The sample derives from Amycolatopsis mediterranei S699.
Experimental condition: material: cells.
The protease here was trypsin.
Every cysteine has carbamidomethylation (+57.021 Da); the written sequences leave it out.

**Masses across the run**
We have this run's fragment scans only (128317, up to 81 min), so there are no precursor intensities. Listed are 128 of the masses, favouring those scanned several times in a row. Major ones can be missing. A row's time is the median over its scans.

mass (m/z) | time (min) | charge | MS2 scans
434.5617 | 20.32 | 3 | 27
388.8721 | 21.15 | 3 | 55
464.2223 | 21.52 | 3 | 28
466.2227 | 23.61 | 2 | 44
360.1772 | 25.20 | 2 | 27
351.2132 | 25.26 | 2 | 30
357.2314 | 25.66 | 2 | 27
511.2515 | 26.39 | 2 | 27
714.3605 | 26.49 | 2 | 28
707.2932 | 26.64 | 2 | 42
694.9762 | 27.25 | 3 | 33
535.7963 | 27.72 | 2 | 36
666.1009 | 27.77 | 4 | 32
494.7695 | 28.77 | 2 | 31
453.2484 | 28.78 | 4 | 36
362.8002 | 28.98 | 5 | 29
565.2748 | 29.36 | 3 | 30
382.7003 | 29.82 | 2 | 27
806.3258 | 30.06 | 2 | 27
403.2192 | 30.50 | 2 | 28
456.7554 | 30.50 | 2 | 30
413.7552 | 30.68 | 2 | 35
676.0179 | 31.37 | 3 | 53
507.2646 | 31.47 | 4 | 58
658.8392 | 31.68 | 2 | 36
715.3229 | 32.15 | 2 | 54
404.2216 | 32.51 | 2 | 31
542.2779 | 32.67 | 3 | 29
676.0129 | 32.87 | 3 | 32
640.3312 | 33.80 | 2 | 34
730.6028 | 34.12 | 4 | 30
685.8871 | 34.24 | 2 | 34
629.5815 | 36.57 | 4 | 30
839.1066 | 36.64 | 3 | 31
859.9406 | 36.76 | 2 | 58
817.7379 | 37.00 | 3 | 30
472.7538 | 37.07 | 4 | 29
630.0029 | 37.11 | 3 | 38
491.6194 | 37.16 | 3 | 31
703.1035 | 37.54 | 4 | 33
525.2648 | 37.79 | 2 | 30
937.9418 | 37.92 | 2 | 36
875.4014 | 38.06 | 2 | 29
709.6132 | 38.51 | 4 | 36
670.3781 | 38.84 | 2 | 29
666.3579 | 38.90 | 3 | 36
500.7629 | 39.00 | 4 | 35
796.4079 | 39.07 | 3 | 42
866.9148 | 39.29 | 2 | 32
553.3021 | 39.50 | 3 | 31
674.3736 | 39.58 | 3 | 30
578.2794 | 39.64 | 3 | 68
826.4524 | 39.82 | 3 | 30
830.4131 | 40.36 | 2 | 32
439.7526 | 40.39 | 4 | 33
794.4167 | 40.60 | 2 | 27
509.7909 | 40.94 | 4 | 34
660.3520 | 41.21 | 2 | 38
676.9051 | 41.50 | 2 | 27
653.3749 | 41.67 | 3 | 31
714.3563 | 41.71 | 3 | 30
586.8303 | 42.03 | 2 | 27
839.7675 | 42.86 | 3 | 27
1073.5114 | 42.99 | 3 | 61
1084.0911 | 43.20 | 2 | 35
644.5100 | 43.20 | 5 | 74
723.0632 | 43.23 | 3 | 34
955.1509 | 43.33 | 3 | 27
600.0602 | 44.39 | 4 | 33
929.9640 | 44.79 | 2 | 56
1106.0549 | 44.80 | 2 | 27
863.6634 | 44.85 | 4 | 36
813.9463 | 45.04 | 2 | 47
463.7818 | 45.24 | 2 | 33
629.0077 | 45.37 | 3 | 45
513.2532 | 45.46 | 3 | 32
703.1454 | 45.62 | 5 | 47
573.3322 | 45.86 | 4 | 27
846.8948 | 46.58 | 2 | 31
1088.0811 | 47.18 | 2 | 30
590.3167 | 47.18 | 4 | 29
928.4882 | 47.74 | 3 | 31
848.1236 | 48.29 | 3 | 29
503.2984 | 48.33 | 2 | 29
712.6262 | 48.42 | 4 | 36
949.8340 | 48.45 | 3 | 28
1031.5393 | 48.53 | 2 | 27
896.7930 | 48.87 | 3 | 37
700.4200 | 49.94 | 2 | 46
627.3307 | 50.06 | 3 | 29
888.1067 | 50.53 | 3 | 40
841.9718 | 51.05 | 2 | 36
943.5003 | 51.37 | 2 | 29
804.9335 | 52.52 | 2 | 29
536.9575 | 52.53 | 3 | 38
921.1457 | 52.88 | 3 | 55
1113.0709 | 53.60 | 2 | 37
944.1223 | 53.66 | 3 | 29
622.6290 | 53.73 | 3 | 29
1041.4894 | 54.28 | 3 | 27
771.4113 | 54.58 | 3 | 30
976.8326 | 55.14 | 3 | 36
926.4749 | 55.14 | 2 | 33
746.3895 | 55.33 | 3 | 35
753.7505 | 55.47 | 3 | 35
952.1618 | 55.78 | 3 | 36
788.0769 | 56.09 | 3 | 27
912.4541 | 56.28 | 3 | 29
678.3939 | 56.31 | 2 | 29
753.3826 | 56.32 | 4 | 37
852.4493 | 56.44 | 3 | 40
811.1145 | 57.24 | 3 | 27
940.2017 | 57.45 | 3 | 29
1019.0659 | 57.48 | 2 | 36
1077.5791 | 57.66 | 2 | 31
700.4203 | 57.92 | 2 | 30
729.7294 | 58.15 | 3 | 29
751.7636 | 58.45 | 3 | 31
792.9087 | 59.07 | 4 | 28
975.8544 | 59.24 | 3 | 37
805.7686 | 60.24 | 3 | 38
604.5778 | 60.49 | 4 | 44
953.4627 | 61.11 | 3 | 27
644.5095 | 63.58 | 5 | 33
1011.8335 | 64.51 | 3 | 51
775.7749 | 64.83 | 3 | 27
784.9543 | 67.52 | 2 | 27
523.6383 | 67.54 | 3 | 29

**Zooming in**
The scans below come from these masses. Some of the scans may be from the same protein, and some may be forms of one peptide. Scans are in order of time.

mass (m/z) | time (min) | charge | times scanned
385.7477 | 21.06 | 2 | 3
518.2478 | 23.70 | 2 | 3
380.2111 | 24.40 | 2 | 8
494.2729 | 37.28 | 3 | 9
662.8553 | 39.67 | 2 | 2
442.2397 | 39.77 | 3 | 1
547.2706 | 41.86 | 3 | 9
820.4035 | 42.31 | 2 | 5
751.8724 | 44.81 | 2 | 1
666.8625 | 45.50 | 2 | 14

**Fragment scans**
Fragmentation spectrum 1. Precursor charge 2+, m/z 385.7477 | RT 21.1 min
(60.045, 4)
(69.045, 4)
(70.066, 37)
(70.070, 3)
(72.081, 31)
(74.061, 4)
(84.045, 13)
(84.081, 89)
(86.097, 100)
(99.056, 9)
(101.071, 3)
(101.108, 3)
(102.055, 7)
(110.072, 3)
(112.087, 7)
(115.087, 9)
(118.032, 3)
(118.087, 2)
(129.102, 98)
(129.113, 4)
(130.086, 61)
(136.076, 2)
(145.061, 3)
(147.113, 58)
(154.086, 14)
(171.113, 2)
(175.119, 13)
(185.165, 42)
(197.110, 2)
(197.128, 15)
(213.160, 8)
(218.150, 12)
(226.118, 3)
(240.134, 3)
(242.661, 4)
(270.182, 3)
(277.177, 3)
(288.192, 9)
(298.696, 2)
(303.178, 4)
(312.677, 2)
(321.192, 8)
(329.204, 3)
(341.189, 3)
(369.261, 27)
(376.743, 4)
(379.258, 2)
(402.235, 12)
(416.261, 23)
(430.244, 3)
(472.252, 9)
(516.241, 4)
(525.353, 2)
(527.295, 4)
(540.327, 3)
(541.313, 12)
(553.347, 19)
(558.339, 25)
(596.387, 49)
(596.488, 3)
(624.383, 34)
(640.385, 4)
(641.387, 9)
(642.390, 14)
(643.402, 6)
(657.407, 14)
Peptide: LVRPSAK
ID confidence: firm
Protein: citrate synthase (unknown stereospecificity) (RAM_43385, A0A9R0UDN2)
Ion assignments:
  86.097 L/I immonium
  129.102 y1-18
  84.081 K-17 immonium
  130.086 y1-17
  147.113 y1
  596.387 a6
  185.165 a2
  70.066 P immonium
  624.383 b6
  72.081 V immonium
  369.261 b3
  558.339 y5
  553.347 b5
  657.407 y6
  402.235 y4
  541.313 y5-17
  218.150 y2
  213.160 b2
  112.087 R-17 immonium
  640.385 y6-17
  129.113 R immonium
  60.045 S immonium
  376.743 prec-18^2+
  540.327 y5-18
  101.108 K immonium
  329.204 y6^2+
  277.177 b5^2+
  525.353 a5

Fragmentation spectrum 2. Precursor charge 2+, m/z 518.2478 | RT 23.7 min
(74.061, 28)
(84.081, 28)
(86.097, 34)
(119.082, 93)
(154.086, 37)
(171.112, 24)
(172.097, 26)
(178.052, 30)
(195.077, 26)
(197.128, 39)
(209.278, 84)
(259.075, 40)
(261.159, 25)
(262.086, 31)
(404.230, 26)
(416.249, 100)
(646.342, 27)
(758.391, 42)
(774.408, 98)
Peptide: TCQELGATR
ID confidence: fair
Protein: citrate synthase (unknown stereospecificity) (RAM_43385, A0A9R0UDN2), if the peptide is right
Ion assignments:
  774.408 y7
  86.097 L/I immonium
  262.086 b2
  74.061 a1
  646.342 y6
  404.230 y4

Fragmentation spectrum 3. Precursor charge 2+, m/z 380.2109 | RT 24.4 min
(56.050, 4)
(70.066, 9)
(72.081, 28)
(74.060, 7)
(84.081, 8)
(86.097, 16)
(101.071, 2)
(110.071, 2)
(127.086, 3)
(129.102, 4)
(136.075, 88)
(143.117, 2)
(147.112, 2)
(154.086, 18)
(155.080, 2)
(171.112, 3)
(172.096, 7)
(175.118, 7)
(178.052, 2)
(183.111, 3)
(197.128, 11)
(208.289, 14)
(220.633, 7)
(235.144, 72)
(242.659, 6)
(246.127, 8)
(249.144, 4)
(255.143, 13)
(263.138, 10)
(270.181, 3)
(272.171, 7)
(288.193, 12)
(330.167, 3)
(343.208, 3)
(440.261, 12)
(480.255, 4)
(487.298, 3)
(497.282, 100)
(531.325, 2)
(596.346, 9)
Peptide: YVGPAPR
ID confidence: firm
Protein: citrate synthase (unknown stereospecificity) (RAM_43385, A0A9R0UDN2)
Ion assignments:
  497.282 y5
  136.075 Y immonium
  235.144 a2
  72.081 V immonium
  255.143 y2-17
  440.261 y4
  263.138 b2
  596.346 y6
  70.066 P immonium
  272.171 y2
  220.633 y4^2+
  175.118 y1
  480.255 y5-17
  249.144 y5^2+
  343.208 y3
  127.086 internal-GP-28
  155.080 internal-GP

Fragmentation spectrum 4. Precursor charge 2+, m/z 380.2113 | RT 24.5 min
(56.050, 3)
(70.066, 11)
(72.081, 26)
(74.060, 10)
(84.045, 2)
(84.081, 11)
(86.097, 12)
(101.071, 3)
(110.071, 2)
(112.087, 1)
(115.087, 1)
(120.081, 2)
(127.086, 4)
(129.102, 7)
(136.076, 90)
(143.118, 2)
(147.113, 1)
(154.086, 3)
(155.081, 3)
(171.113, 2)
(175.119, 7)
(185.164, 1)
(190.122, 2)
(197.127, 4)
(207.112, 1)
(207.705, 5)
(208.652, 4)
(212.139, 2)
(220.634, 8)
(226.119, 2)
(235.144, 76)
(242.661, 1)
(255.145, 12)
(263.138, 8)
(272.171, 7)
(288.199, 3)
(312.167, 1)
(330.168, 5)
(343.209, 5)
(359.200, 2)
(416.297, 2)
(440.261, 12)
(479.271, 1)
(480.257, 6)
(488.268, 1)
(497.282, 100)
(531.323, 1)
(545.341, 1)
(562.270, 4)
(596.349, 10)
The same precursor as scan 3 and at about the same time. Recurring here: that scan's b2, y1, y2, y3, y4, y4^2+, y5 and y6.
Peptide: YVGPAPR
ID confidence: firm
Protein: citrate synthase (unknown stereospecificity) (RAM_43385, A0A9R0UDN2)
Ion assignments:
  497.282 y5
  136.076 Y immonium
  235.144 a2
  72.081 V immonium
  440.261 y4
  255.145 y2-17
  70.066 P immonium
  596.349 y6
  263.138 b2
  220.634 y4^2+
  175.119 y1
  272.171 y2
  480.257 y5-17
  343.209 y3
  127.086 internal-GP-28
  155.081 internal-GP
  226.119 internal-GPA
  112.087 R-17 immonium

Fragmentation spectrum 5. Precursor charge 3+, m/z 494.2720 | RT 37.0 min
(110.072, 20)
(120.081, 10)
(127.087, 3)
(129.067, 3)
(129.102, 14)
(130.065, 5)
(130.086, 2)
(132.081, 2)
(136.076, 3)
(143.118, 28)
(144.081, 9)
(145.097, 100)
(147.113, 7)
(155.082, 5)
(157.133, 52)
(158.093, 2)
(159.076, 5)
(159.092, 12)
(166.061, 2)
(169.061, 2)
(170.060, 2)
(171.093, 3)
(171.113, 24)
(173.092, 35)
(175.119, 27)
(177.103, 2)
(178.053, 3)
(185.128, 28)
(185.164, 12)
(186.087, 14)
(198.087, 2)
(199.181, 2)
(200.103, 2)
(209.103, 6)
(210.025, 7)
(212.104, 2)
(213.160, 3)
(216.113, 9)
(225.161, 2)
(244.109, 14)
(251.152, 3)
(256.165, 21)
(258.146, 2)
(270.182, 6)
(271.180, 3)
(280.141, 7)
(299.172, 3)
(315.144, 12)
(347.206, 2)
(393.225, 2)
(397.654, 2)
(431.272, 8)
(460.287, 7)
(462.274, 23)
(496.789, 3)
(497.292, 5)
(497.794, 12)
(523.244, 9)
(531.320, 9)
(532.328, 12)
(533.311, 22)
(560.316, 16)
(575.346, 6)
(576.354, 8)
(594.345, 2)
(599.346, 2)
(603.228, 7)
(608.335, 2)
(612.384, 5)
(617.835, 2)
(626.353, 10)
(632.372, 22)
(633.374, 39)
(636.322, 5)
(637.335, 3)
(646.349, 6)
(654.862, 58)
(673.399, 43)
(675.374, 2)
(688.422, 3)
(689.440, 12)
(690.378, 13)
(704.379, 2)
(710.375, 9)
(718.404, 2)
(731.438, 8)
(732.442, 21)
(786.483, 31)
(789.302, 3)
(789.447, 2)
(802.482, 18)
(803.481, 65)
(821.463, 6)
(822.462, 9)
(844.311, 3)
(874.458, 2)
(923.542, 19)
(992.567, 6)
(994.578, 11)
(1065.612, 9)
Peptide: TAGWAAHILEQKR
ID confidence: firm
Protein: citrate synthase (unknown stereospecificity) (RAM_43385, A0A9R0UDN2)
Ion assignments:
  145.097 a2
  654.862 y11^2+
  673.399 y5
  173.092 b2
  786.483 y6
  175.119 y1
  462.274 y7^2+
  533.311 y9^2+
  110.072 H immonium
  923.542 y7
  560.316 y4
  244.109 internal-GW
  690.378 y12^2+
  315.144 internal-AGW
  497.794 y8^2+
  159.092 W immonium
  994.578 y8
  626.353 y10^2+
  216.113 internal-GW-28
  1065.612 y9
  431.272 y3
  280.141 internal-AAH
  209.103 internal-AH
  646.349 y11-17^2+
  155.082 b2-18
  129.067 internal-AG
  251.152 internal-HI
  393.225 internal-AAHI
  158.093 y1-17
  617.835 y10-17^2+
  212.104 b3-18

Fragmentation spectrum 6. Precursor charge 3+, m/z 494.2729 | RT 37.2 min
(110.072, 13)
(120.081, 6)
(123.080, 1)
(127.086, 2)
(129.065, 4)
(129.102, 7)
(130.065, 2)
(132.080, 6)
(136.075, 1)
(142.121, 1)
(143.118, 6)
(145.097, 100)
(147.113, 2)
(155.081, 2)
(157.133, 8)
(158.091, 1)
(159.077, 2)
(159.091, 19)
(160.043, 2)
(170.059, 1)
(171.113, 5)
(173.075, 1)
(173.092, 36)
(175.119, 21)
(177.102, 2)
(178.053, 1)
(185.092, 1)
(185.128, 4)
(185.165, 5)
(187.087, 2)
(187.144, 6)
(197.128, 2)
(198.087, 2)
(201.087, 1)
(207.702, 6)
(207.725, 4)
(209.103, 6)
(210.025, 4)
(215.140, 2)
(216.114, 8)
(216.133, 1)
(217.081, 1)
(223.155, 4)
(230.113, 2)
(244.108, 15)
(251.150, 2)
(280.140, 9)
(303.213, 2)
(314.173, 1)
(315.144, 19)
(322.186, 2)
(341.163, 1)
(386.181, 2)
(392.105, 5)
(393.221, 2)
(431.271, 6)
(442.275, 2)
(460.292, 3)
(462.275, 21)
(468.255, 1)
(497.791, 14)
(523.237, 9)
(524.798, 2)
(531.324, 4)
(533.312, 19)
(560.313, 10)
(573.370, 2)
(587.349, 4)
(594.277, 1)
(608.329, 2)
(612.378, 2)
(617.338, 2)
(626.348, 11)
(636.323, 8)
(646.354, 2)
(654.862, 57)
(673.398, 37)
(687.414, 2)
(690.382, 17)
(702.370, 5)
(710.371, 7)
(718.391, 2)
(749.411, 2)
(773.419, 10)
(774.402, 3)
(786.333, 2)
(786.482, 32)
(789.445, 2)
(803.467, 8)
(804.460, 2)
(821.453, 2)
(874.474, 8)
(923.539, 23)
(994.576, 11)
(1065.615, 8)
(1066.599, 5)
Same precursor as scan 5 and at about the same time. Shared peaks include scan 5's y7^2+, y8, y8^2+, y9, y9^2+, y10^2+, y11^2+ and y12^2+.
Peptide: TAGWAAHILEQKR
ID confidence: firm
Protein: citrate synthase (unknown stereospecificity) (RAM_43385, A0A9R0UDN2)
Ion assignments:
  145.097 a2
  654.862 y11^2+
  673.398 y5
  173.092 b2
  786.482 y6
  923.539 y7
  175.119 y1
  462.275 y7^2+
  159.091 W immonium
  315.144 internal-AGW
  533.312 y9^2+
  690.382 y12^2+
  244.108 internal-GW
  497.791 y8^2+
  110.072 H immonium
  626.348 y10^2+
  994.576 y8
  560.313 y4
  280.140 internal-AAH
  1065.615 y9
  216.114 internal-GW-28
  431.271 y3
  209.103 internal-AH
  129.065 internal-AG
  223.155 internal-HI-28
  386.181 internal-AGWA
  155.081 b2-18
  251.150 internal-HI
  230.113 b3
  524.798 y9-17^2+
  322.186 internal-AHI
  303.213 y2
  617.338 y10-18^2+
  646.354 y11-17^2+
  393.221 internal-AAHI
  158.091 y1-17

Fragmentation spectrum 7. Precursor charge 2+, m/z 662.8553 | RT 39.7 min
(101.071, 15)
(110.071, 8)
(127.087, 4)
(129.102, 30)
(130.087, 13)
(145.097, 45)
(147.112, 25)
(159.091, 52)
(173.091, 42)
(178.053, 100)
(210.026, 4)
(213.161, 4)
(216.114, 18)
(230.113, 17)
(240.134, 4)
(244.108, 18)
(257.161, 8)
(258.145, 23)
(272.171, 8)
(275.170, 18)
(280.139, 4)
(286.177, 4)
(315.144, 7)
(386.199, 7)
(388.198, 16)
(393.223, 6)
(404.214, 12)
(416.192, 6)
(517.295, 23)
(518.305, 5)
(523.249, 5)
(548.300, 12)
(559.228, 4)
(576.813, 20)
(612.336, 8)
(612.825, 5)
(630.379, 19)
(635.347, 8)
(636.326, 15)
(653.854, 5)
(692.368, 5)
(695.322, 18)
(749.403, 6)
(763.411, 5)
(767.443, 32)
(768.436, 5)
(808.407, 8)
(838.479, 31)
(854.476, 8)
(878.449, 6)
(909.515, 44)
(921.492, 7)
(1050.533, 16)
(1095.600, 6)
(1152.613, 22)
Compared with scan 5, the neutral mass is about 156.10 Da lighter. The peaks in common include that scan's b2. Moved by the same mass: that scan's y3 to 275.170 (y2 here), y4 to 404.214 (y3 here), y5 to 517.295 (y4 here), y6 to 630.379 (y5 here), y7 to 767.443 (y6 here).
Peptide: TAGWAAHILEQK
ID confidence: firm
Protein: citrate synthase (unknown stereospecificity) (RAM_43385, A0A9R0UDN2)
Ion assignments:
  159.091 W immonium
  145.097 a2
  909.515 y8
  173.091 b2
  767.443 y6
  838.479 y7
  129.102 y1-18
  147.112 y1
  517.295 y4
  258.145 y2-17
  1152.613 y10
  576.813 y10^2+
  630.379 y5
  216.114 internal-GW-28
  695.322 b7
  275.170 y2
  244.108 internal-GW
  230.113 b3
  1050.533 b10
  388.198 a4
  101.071 Q immonium
  130.087 y1-17
  548.300 y9^2+
  404.214 y3
  257.161 y2-18
  110.071 H immonium
  808.407 b8
  315.144 internal-AGW
  386.199 y3-18
  921.492 b9
  416.192 b4
  393.223 internal-AAHI
  1095.600 y9
  653.854 prec-18^2+
  280.139 internal-AAH

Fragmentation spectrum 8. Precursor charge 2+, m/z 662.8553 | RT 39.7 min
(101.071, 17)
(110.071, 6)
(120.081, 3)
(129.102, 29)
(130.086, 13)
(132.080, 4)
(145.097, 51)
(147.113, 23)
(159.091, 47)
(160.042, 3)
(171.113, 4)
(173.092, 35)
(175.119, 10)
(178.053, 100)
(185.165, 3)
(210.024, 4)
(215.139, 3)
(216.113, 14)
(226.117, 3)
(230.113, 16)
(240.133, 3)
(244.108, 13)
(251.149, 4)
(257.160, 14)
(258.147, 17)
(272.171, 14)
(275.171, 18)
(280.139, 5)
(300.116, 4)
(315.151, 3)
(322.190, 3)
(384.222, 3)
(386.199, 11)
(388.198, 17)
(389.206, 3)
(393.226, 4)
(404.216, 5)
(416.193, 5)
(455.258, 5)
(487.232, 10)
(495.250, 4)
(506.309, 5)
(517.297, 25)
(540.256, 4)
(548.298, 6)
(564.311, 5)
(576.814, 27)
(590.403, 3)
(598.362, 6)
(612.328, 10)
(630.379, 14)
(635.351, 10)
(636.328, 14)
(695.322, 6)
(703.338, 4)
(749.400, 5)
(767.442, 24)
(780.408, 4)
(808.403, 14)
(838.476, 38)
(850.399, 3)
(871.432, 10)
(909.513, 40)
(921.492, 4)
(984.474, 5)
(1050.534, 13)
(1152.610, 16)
The same precursor as scan 7 and at about the same time. Shared peaks include that scan's y4, y5, y6, y7, y8, y9^2+, y10 and y10^2+.
Peptide: TAGWAAHILEQK
ID confidence: firm
Protein: citrate synthase (unknown stereospecificity) (RAM_43385, A0A9R0UDN2)
Ion assignments:
  145.097 a2
  159.091 W immonium
  909.513 y8
  838.476 y7
  173.092 b2
  129.102 y1-18
  576.814 y10^2+
  517.297 y4
  767.442 y6
  147.113 y1
  275.171 y2
  258.147 y2-17
  101.071 Q immonium
  388.198 a4
  230.113 b3
  1152.610 y10
  216.113 internal-GW-28
  257.160 y2-18
  808.403 b8
  630.379 y5
  1050.534 b10
  244.108 internal-GW
  130.086 y1-17
  386.199 y3-18
  487.232 b5
  612.328 y11^2+
  695.322 b7
  110.071 H immonium
  548.298 y9^2+
  416.193 b4
  455.258 y8^2+
  280.139 internal-AAH
  404.216 y3
  393.226 internal-AAHI
  921.492 b9
  251.149 internal-HI
  780.408 a8
  540.256 b6-18
  384.222 y6^2+

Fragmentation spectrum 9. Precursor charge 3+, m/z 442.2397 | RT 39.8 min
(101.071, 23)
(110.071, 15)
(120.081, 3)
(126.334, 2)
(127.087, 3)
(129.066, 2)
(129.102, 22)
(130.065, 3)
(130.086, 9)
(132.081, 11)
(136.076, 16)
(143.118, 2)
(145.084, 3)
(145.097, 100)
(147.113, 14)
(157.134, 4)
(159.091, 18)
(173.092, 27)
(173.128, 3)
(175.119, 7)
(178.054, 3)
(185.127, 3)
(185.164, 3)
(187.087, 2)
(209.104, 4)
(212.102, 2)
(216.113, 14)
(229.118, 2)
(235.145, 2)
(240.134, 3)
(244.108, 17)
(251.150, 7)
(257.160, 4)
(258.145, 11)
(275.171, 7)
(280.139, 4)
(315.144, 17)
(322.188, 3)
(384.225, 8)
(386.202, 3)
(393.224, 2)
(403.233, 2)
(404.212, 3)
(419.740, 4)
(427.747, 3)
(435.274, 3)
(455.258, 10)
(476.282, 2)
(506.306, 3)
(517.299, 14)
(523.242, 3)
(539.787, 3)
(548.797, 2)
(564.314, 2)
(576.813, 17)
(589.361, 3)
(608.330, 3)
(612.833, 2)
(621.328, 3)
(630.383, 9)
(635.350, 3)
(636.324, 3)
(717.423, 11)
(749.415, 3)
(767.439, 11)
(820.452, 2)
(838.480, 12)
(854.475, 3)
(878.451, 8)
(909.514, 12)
The same neutral mass as scan 7, at another charge and at about the same time. The peaks in common include that scan's y2, y3, y4, y5, y6, y7, y8 and y10^2+.
Peptide: TAGWAAHILEQK
ID confidence: firm
Protein: citrate synthase (unknown stereospecificity) (RAM_43385, A0A9R0UDN2)
Ion assignments:
  145.097 a2
  173.092 b2
  101.071 Q immonium
  129.102 y1-18
  159.091 W immonium
  315.144 internal-AGW
  244.108 internal-GW
  576.813 y10^2+
  110.071 H immonium
  147.113 y1
  216.113 internal-GW-28
  517.299 y4
  909.514 y8
  838.480 y7
  767.439 y6
  258.145 y2-17
  455.258 y8^2+
  630.383 y5
  130.086 y1-17
  384.225 y6^2+
  275.171 y2
  251.150 internal-HI
  280.139 internal-AAH
  209.104 internal-AH
  419.740 y7^2+
  257.160 y2-18
  322.188 internal-AHI
  386.202 y3-18
  404.212 y3
  435.274 internal-AHIL
  539.787 y9-17^2+
  129.066 internal-AG
  393.224 internal-AAHI
  212.102 b3-18

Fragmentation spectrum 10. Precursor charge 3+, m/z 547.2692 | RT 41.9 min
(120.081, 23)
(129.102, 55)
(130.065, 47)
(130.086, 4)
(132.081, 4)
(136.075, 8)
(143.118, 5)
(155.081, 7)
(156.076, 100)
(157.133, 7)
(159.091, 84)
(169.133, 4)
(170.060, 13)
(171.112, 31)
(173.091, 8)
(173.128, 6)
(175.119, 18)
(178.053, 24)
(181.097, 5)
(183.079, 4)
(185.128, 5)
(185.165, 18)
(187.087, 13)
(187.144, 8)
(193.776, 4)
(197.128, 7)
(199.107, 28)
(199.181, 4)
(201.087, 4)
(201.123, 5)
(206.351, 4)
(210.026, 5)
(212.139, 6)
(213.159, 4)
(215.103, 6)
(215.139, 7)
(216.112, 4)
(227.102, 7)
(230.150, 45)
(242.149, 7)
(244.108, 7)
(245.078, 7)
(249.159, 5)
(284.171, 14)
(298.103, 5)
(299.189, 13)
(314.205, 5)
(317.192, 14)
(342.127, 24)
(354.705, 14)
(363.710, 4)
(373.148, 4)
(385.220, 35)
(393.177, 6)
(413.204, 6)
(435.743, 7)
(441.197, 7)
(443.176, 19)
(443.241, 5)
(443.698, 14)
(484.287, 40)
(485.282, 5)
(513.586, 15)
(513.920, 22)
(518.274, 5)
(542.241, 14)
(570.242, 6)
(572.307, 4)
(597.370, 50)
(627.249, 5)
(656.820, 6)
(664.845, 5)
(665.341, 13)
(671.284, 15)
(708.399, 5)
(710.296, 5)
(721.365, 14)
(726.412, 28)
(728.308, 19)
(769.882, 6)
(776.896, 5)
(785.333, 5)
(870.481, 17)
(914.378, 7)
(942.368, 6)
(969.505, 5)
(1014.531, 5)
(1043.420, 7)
Peptide: TPEDVEGWELVTKH
ID confidence: firm
Protein: citrate synthase (unknown stereospecificity) (RAM_43385, A0A9R0UDN2)
Ion assignments:
  156.076 y1
  159.091 W immonium
  597.370 y5
  230.150 internal-TK
  484.287 y4
  385.220 y3
  171.112 a2
  726.412 y6
  199.107 b2
  342.127 internal-PED
  513.920 y13^3+ iso1
  728.308 b7
  443.176 b4
  185.165 internal-LV-28
  671.284 b6
  513.586 y13^3+
  284.171 y2
  542.241 b5
  354.705 y6-18^2+
  299.189 y5^2+
  1043.420 b9
  245.078 internal-ED
  244.108 internal-GW
  441.197 internal-PEDV
  227.102 internal-PE
  914.378 b8
  215.103 internal-DV
  173.128 internal-VT-28
  212.139 internal-TK-18
  769.882 y13^2+
  656.820 y11^2+
  570.242 internal-PEDVE
  201.123 internal-VT
  181.097 b2-18
  710.296 b7-18
  708.399 y6-18
  969.505 y8
  314.205 internal-LVT
  213.159 internal-LV
  363.710 y6^2+
  373.148 internal-EGW
  216.112 internal-GW-28

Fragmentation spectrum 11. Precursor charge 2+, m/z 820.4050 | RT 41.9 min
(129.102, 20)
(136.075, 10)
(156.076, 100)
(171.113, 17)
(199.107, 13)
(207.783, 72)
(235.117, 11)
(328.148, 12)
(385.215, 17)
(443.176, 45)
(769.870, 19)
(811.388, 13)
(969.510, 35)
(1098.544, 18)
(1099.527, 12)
The same neutral mass as scan 10, in a different charge state and at about the same time. The peaks in common include that scan's b2, b4, y1, y3, y8 and y13^2+.
Peptide: TPEDVEGWELVTKH
ID confidence: firm
Protein: citrate synthase (unknown stereospecificity) (RAM_43385, A0A9R0UDN2)
Ion assignments:
  156.076 y1
  443.176 b4
  969.510 y8
  769.870 y13^2+
  1098.544 y9
  385.215 y3
  171.113 a2
  811.388 prec-18^2+
  199.107 b2
  328.148 b3

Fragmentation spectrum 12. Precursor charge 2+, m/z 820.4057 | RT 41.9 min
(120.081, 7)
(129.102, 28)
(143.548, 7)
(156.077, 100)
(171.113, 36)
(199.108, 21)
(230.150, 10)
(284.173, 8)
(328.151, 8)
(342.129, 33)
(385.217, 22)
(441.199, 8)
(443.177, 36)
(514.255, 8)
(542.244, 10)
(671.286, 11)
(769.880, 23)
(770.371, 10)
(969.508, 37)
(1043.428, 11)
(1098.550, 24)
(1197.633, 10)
The same precursor as scan 11 and at about the same time. Shared peaks include scan 11's b2, b3, b4, y1, y3, y8, y9 and y13^2+.
Peptide: TPEDVEGWELVTKH
ID confidence: firm
Protein: citrate synthase (unknown stereospecificity) (RAM_43385, A0A9R0UDN2)
Ion assignments:
  156.077 y1
  969.508 y8
  171.113 a2
  443.177 b4
  342.129 internal-PED
  1098.550 y9
  769.880 y13^2+
  385.217 y3
  199.108 b2
  671.286 b6
  1043.428 b9
  542.244 b5
  230.150 internal-TK
  1197.633 y10
  328.151 b3
  441.199 internal-PEDV
  284.173 y2

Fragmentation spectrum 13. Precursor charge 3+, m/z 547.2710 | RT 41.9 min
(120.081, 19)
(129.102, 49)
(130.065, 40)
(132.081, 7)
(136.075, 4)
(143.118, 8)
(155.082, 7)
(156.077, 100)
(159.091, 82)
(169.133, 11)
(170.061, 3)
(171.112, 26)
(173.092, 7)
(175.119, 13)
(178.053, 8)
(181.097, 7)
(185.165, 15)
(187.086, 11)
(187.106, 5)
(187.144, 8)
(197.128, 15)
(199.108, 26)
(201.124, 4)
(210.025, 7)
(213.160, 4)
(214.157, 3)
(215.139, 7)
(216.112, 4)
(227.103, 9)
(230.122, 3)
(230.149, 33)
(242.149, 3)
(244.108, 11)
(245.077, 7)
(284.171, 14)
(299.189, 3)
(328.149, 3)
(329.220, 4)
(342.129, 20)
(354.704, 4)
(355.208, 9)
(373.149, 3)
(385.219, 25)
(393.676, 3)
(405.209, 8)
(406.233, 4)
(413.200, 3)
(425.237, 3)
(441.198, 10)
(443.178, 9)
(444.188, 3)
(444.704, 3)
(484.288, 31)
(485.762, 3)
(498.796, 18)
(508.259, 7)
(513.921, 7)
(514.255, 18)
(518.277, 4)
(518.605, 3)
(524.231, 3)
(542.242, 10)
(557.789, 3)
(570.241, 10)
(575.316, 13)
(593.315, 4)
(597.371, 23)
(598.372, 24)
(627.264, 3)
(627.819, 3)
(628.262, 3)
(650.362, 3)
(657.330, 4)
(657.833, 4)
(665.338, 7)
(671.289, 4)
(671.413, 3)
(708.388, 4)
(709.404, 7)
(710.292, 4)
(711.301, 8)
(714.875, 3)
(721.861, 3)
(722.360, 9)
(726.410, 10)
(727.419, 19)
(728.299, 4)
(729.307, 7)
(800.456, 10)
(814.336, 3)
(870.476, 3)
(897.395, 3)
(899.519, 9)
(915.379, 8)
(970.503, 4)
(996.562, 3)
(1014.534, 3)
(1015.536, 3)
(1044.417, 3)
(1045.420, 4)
Same neutral mass as scan 11, in a different charge state and at about the same time. Recurring here: scan 11's b2, b3, b4, y1 and y3.
Peptide: TPEDVEGWELVTKH
ID confidence: firm
Protein: citrate synthase (unknown stereospecificity) (RAM_43385, A0A9R0UDN2)
Ion assignments:
  156.077 y1
  159.091 W immonium
  484.288 y4
  171.112 a2
  199.108 b2
  385.219 y3
  597.371 y5
  342.129 internal-PED
  284.171 y2
  542.242 b5
  726.410 y6
  570.241 internal-PEDVE
  441.198 internal-PEDV
  443.178 b4
  181.097 b2-18
  710.292 b7-18
  671.289 b6
  329.220 internal-VTK
  354.704 y6-18^2+
  328.149 b3
  299.189 y5^2+
  524.231 b5-18
  373.149 internal-EGW
  627.264 internal-PEDVEG

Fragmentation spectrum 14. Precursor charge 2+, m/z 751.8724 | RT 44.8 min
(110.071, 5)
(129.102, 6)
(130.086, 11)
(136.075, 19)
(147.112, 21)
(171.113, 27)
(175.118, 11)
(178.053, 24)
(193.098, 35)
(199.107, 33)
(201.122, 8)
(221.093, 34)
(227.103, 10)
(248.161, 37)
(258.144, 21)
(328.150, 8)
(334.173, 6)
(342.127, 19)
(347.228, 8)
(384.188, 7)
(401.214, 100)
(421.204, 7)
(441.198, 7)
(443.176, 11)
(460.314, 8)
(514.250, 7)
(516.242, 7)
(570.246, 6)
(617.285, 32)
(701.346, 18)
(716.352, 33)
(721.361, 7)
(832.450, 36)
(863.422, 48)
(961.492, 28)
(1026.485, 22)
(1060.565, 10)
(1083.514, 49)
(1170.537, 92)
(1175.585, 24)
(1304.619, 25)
Against scan 10, the neutral mass is about 137.06 Da lighter. Shared peaks include scan 10's b2 and b4. Shifted by that mass: that scan's y2 to 147.112 (y1 here), y3 to 248.161 (y2 here), y4 to 347.228 (y3 here), y5 to 460.314 (y4 here), y8 to 832.450 (y7 here).
Peptide: TPEDVEGWELVTK
ID confidence: firm
Protein: citrate synthase (unknown stereospecificity) (RAM_43385, A0A9R0UDN2)
Ion assignments:
  248.161 y2
  832.450 y7
  199.107 b2
  961.492 y8
  171.113 a2
  1175.585 y10
  147.112 y1
  342.127 internal-PED
  701.346 y12^2+
  130.086 y1-17
  443.176 b4
  1060.565 y9
  328.150 b3
  347.228 y3
  460.314 y4
  441.198 internal-PEDV
  129.102 y1-18
Probably mixed in: GYISGYFVTDPER (2+), giving y1 175.118, b2 221.093, b3 334.173, y3 401.214, b4 421.204, y4 516.242, y5 617.285, y6 716.352, y7 863.422, y8 1026.485, y9 1083.514, y10 1170.537

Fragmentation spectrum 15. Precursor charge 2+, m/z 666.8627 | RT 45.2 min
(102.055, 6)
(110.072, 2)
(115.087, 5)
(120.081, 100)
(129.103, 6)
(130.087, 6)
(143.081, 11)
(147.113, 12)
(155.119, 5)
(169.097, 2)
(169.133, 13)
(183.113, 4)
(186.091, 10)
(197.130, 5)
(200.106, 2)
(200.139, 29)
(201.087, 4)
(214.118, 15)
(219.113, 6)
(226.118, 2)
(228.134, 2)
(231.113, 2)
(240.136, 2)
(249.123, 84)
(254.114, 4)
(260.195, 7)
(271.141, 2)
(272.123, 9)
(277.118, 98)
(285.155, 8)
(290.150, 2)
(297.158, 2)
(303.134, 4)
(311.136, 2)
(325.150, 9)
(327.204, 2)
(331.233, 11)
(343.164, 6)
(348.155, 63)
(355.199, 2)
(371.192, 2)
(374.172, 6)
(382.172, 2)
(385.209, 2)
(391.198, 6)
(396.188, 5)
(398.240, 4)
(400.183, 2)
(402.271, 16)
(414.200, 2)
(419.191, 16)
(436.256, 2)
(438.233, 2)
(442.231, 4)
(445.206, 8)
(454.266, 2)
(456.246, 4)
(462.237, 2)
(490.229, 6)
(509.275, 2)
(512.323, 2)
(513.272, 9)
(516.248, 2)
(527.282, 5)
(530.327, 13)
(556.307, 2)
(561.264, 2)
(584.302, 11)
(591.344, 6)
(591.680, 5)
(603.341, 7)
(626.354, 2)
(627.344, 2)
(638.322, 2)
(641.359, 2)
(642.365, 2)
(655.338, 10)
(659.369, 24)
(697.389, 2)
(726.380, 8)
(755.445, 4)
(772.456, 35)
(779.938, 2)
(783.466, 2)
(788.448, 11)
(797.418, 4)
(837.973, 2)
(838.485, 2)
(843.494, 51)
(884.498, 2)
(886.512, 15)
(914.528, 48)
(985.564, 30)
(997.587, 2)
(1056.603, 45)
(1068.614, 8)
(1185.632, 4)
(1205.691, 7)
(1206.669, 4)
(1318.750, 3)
Peptide: FEAAAALEQAALK
ID confidence: firm
Protein: citrate synthase (unknown stereospecificity) (RAM_43385, A0A9R0UDN2)
Ion assignments:
  120.081 F immonium
  277.118 b2
  249.123 a2
  348.155 b3
  843.494 y8
  914.528 y9
  1056.603 y11
  772.456 y7
  985.564 y10
  659.369 y6
  419.191 b4
  402.271 y4
  214.118 internal-AAA
  530.327 y5
  147.113 y1
  143.081 internal-AA
  331.233 y3
  272.123 internal-EAA
  285.155 internal-AAAA
  260.195 y2
  130.087 y1-17
  490.229 b5
  391.198 a4
  102.055 E immonium
  129.103 y1-18
  115.087 internal-AA-28
  254.114 internal-EAA-18
  201.087 internal-EA
  442.231 internal-ALEQ
  462.237 a5
  371.192 internal-LEQ
  400.183 internal-EQAA
  271.141 internal-QAA
  385.209 internal-AALE
  327.204 internal-AAAL
  561.264 b6
  641.359 y6-18
Probably mixed in: NIPVGTVIHAIELRPGGGAK (3+), giving b2 228.134, y7 642.365, y8 755.445, y9 884.498, y11 1068.614, y13 1318.750

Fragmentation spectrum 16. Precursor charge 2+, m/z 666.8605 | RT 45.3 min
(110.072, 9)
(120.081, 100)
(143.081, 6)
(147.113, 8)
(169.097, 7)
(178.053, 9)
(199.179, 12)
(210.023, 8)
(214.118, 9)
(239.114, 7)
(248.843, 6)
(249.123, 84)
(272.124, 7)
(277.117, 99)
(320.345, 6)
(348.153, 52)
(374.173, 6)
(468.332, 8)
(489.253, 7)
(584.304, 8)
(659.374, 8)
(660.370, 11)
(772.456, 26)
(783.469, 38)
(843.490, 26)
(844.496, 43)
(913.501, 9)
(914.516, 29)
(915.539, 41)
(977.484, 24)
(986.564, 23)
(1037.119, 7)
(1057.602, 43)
The same precursor as scan 15 and at about the same time. The peaks in common include scan 15's b2, b3, y1, y6, y7, y8 and y9.
Peptide: FEAAAALEQAALK
ID confidence: firm
Protein: citrate synthase (unknown stereospecificity) (RAM_43385, A0A9R0UDN2)
Ion assignments:
  120.081 F immonium
  277.117 b2
  249.123 a2
  348.153 b3
  914.516 y9
  843.490 y8
  772.456 y7
  214.118 internal-AAA
  659.374 y6
  147.113 y1
  272.124 internal-EAA
  143.081 internal-AA

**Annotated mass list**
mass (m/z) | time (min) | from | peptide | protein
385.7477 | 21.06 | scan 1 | LVRPSAK | citrate synthase (unknown stereospecificity) (A0A9R0UDN2)
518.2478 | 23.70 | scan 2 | TCQELGATR (uncertain) | citrate synthase (unknown stereospecificity) (A0A9R0UDN2), if the peptide is right
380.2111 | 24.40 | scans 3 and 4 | YVGPAPR | citrate synthase (unknown stereospecificity) (A0A9R0UDN2)
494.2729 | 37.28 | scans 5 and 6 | TAGWAAHILEQKR | citrate synthase (unknown stereospecificity) (A0A9R0UDN2)
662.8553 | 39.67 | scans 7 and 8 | TAGWAAHILEQK | citrate synthase (unknown stereospecificity) (A0A9R0UDN2)
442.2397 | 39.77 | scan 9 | TAGWAAHILEQK | citrate synthase (unknown stereospecificity) (A0A9R0UDN2)
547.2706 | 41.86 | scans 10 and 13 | TPEDVEGWELVTKH | citrate synthase (unknown stereospecificity) (A0A9R0UDN2)
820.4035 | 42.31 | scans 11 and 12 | TPEDVEGWELVTKH | citrate synthase (unknown stereospecificity) (A0A9R0UDN2)
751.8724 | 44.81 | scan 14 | TPEDVEGWELVTK | citrate synthase (unknown stereospecificity) (A0A9R0UDN2)
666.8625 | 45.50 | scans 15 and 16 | FEAAAALEQAALK | citrate synthase (unknown stereospecificity) (A0A9R0UDN2)

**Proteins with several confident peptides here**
- Scans 1, 3, 4, 5, 6, 7, 8, 9, 10, 11, 12, 13, 14, 15 and 16: 7 peptides of citrate synthase (unknown stereospecificity) (RAM_43385, A0A9R0UDN2). These scans cover residues 285-297, 339-351 and 355-382 of its 382 residues. Scan 2 may belong here too.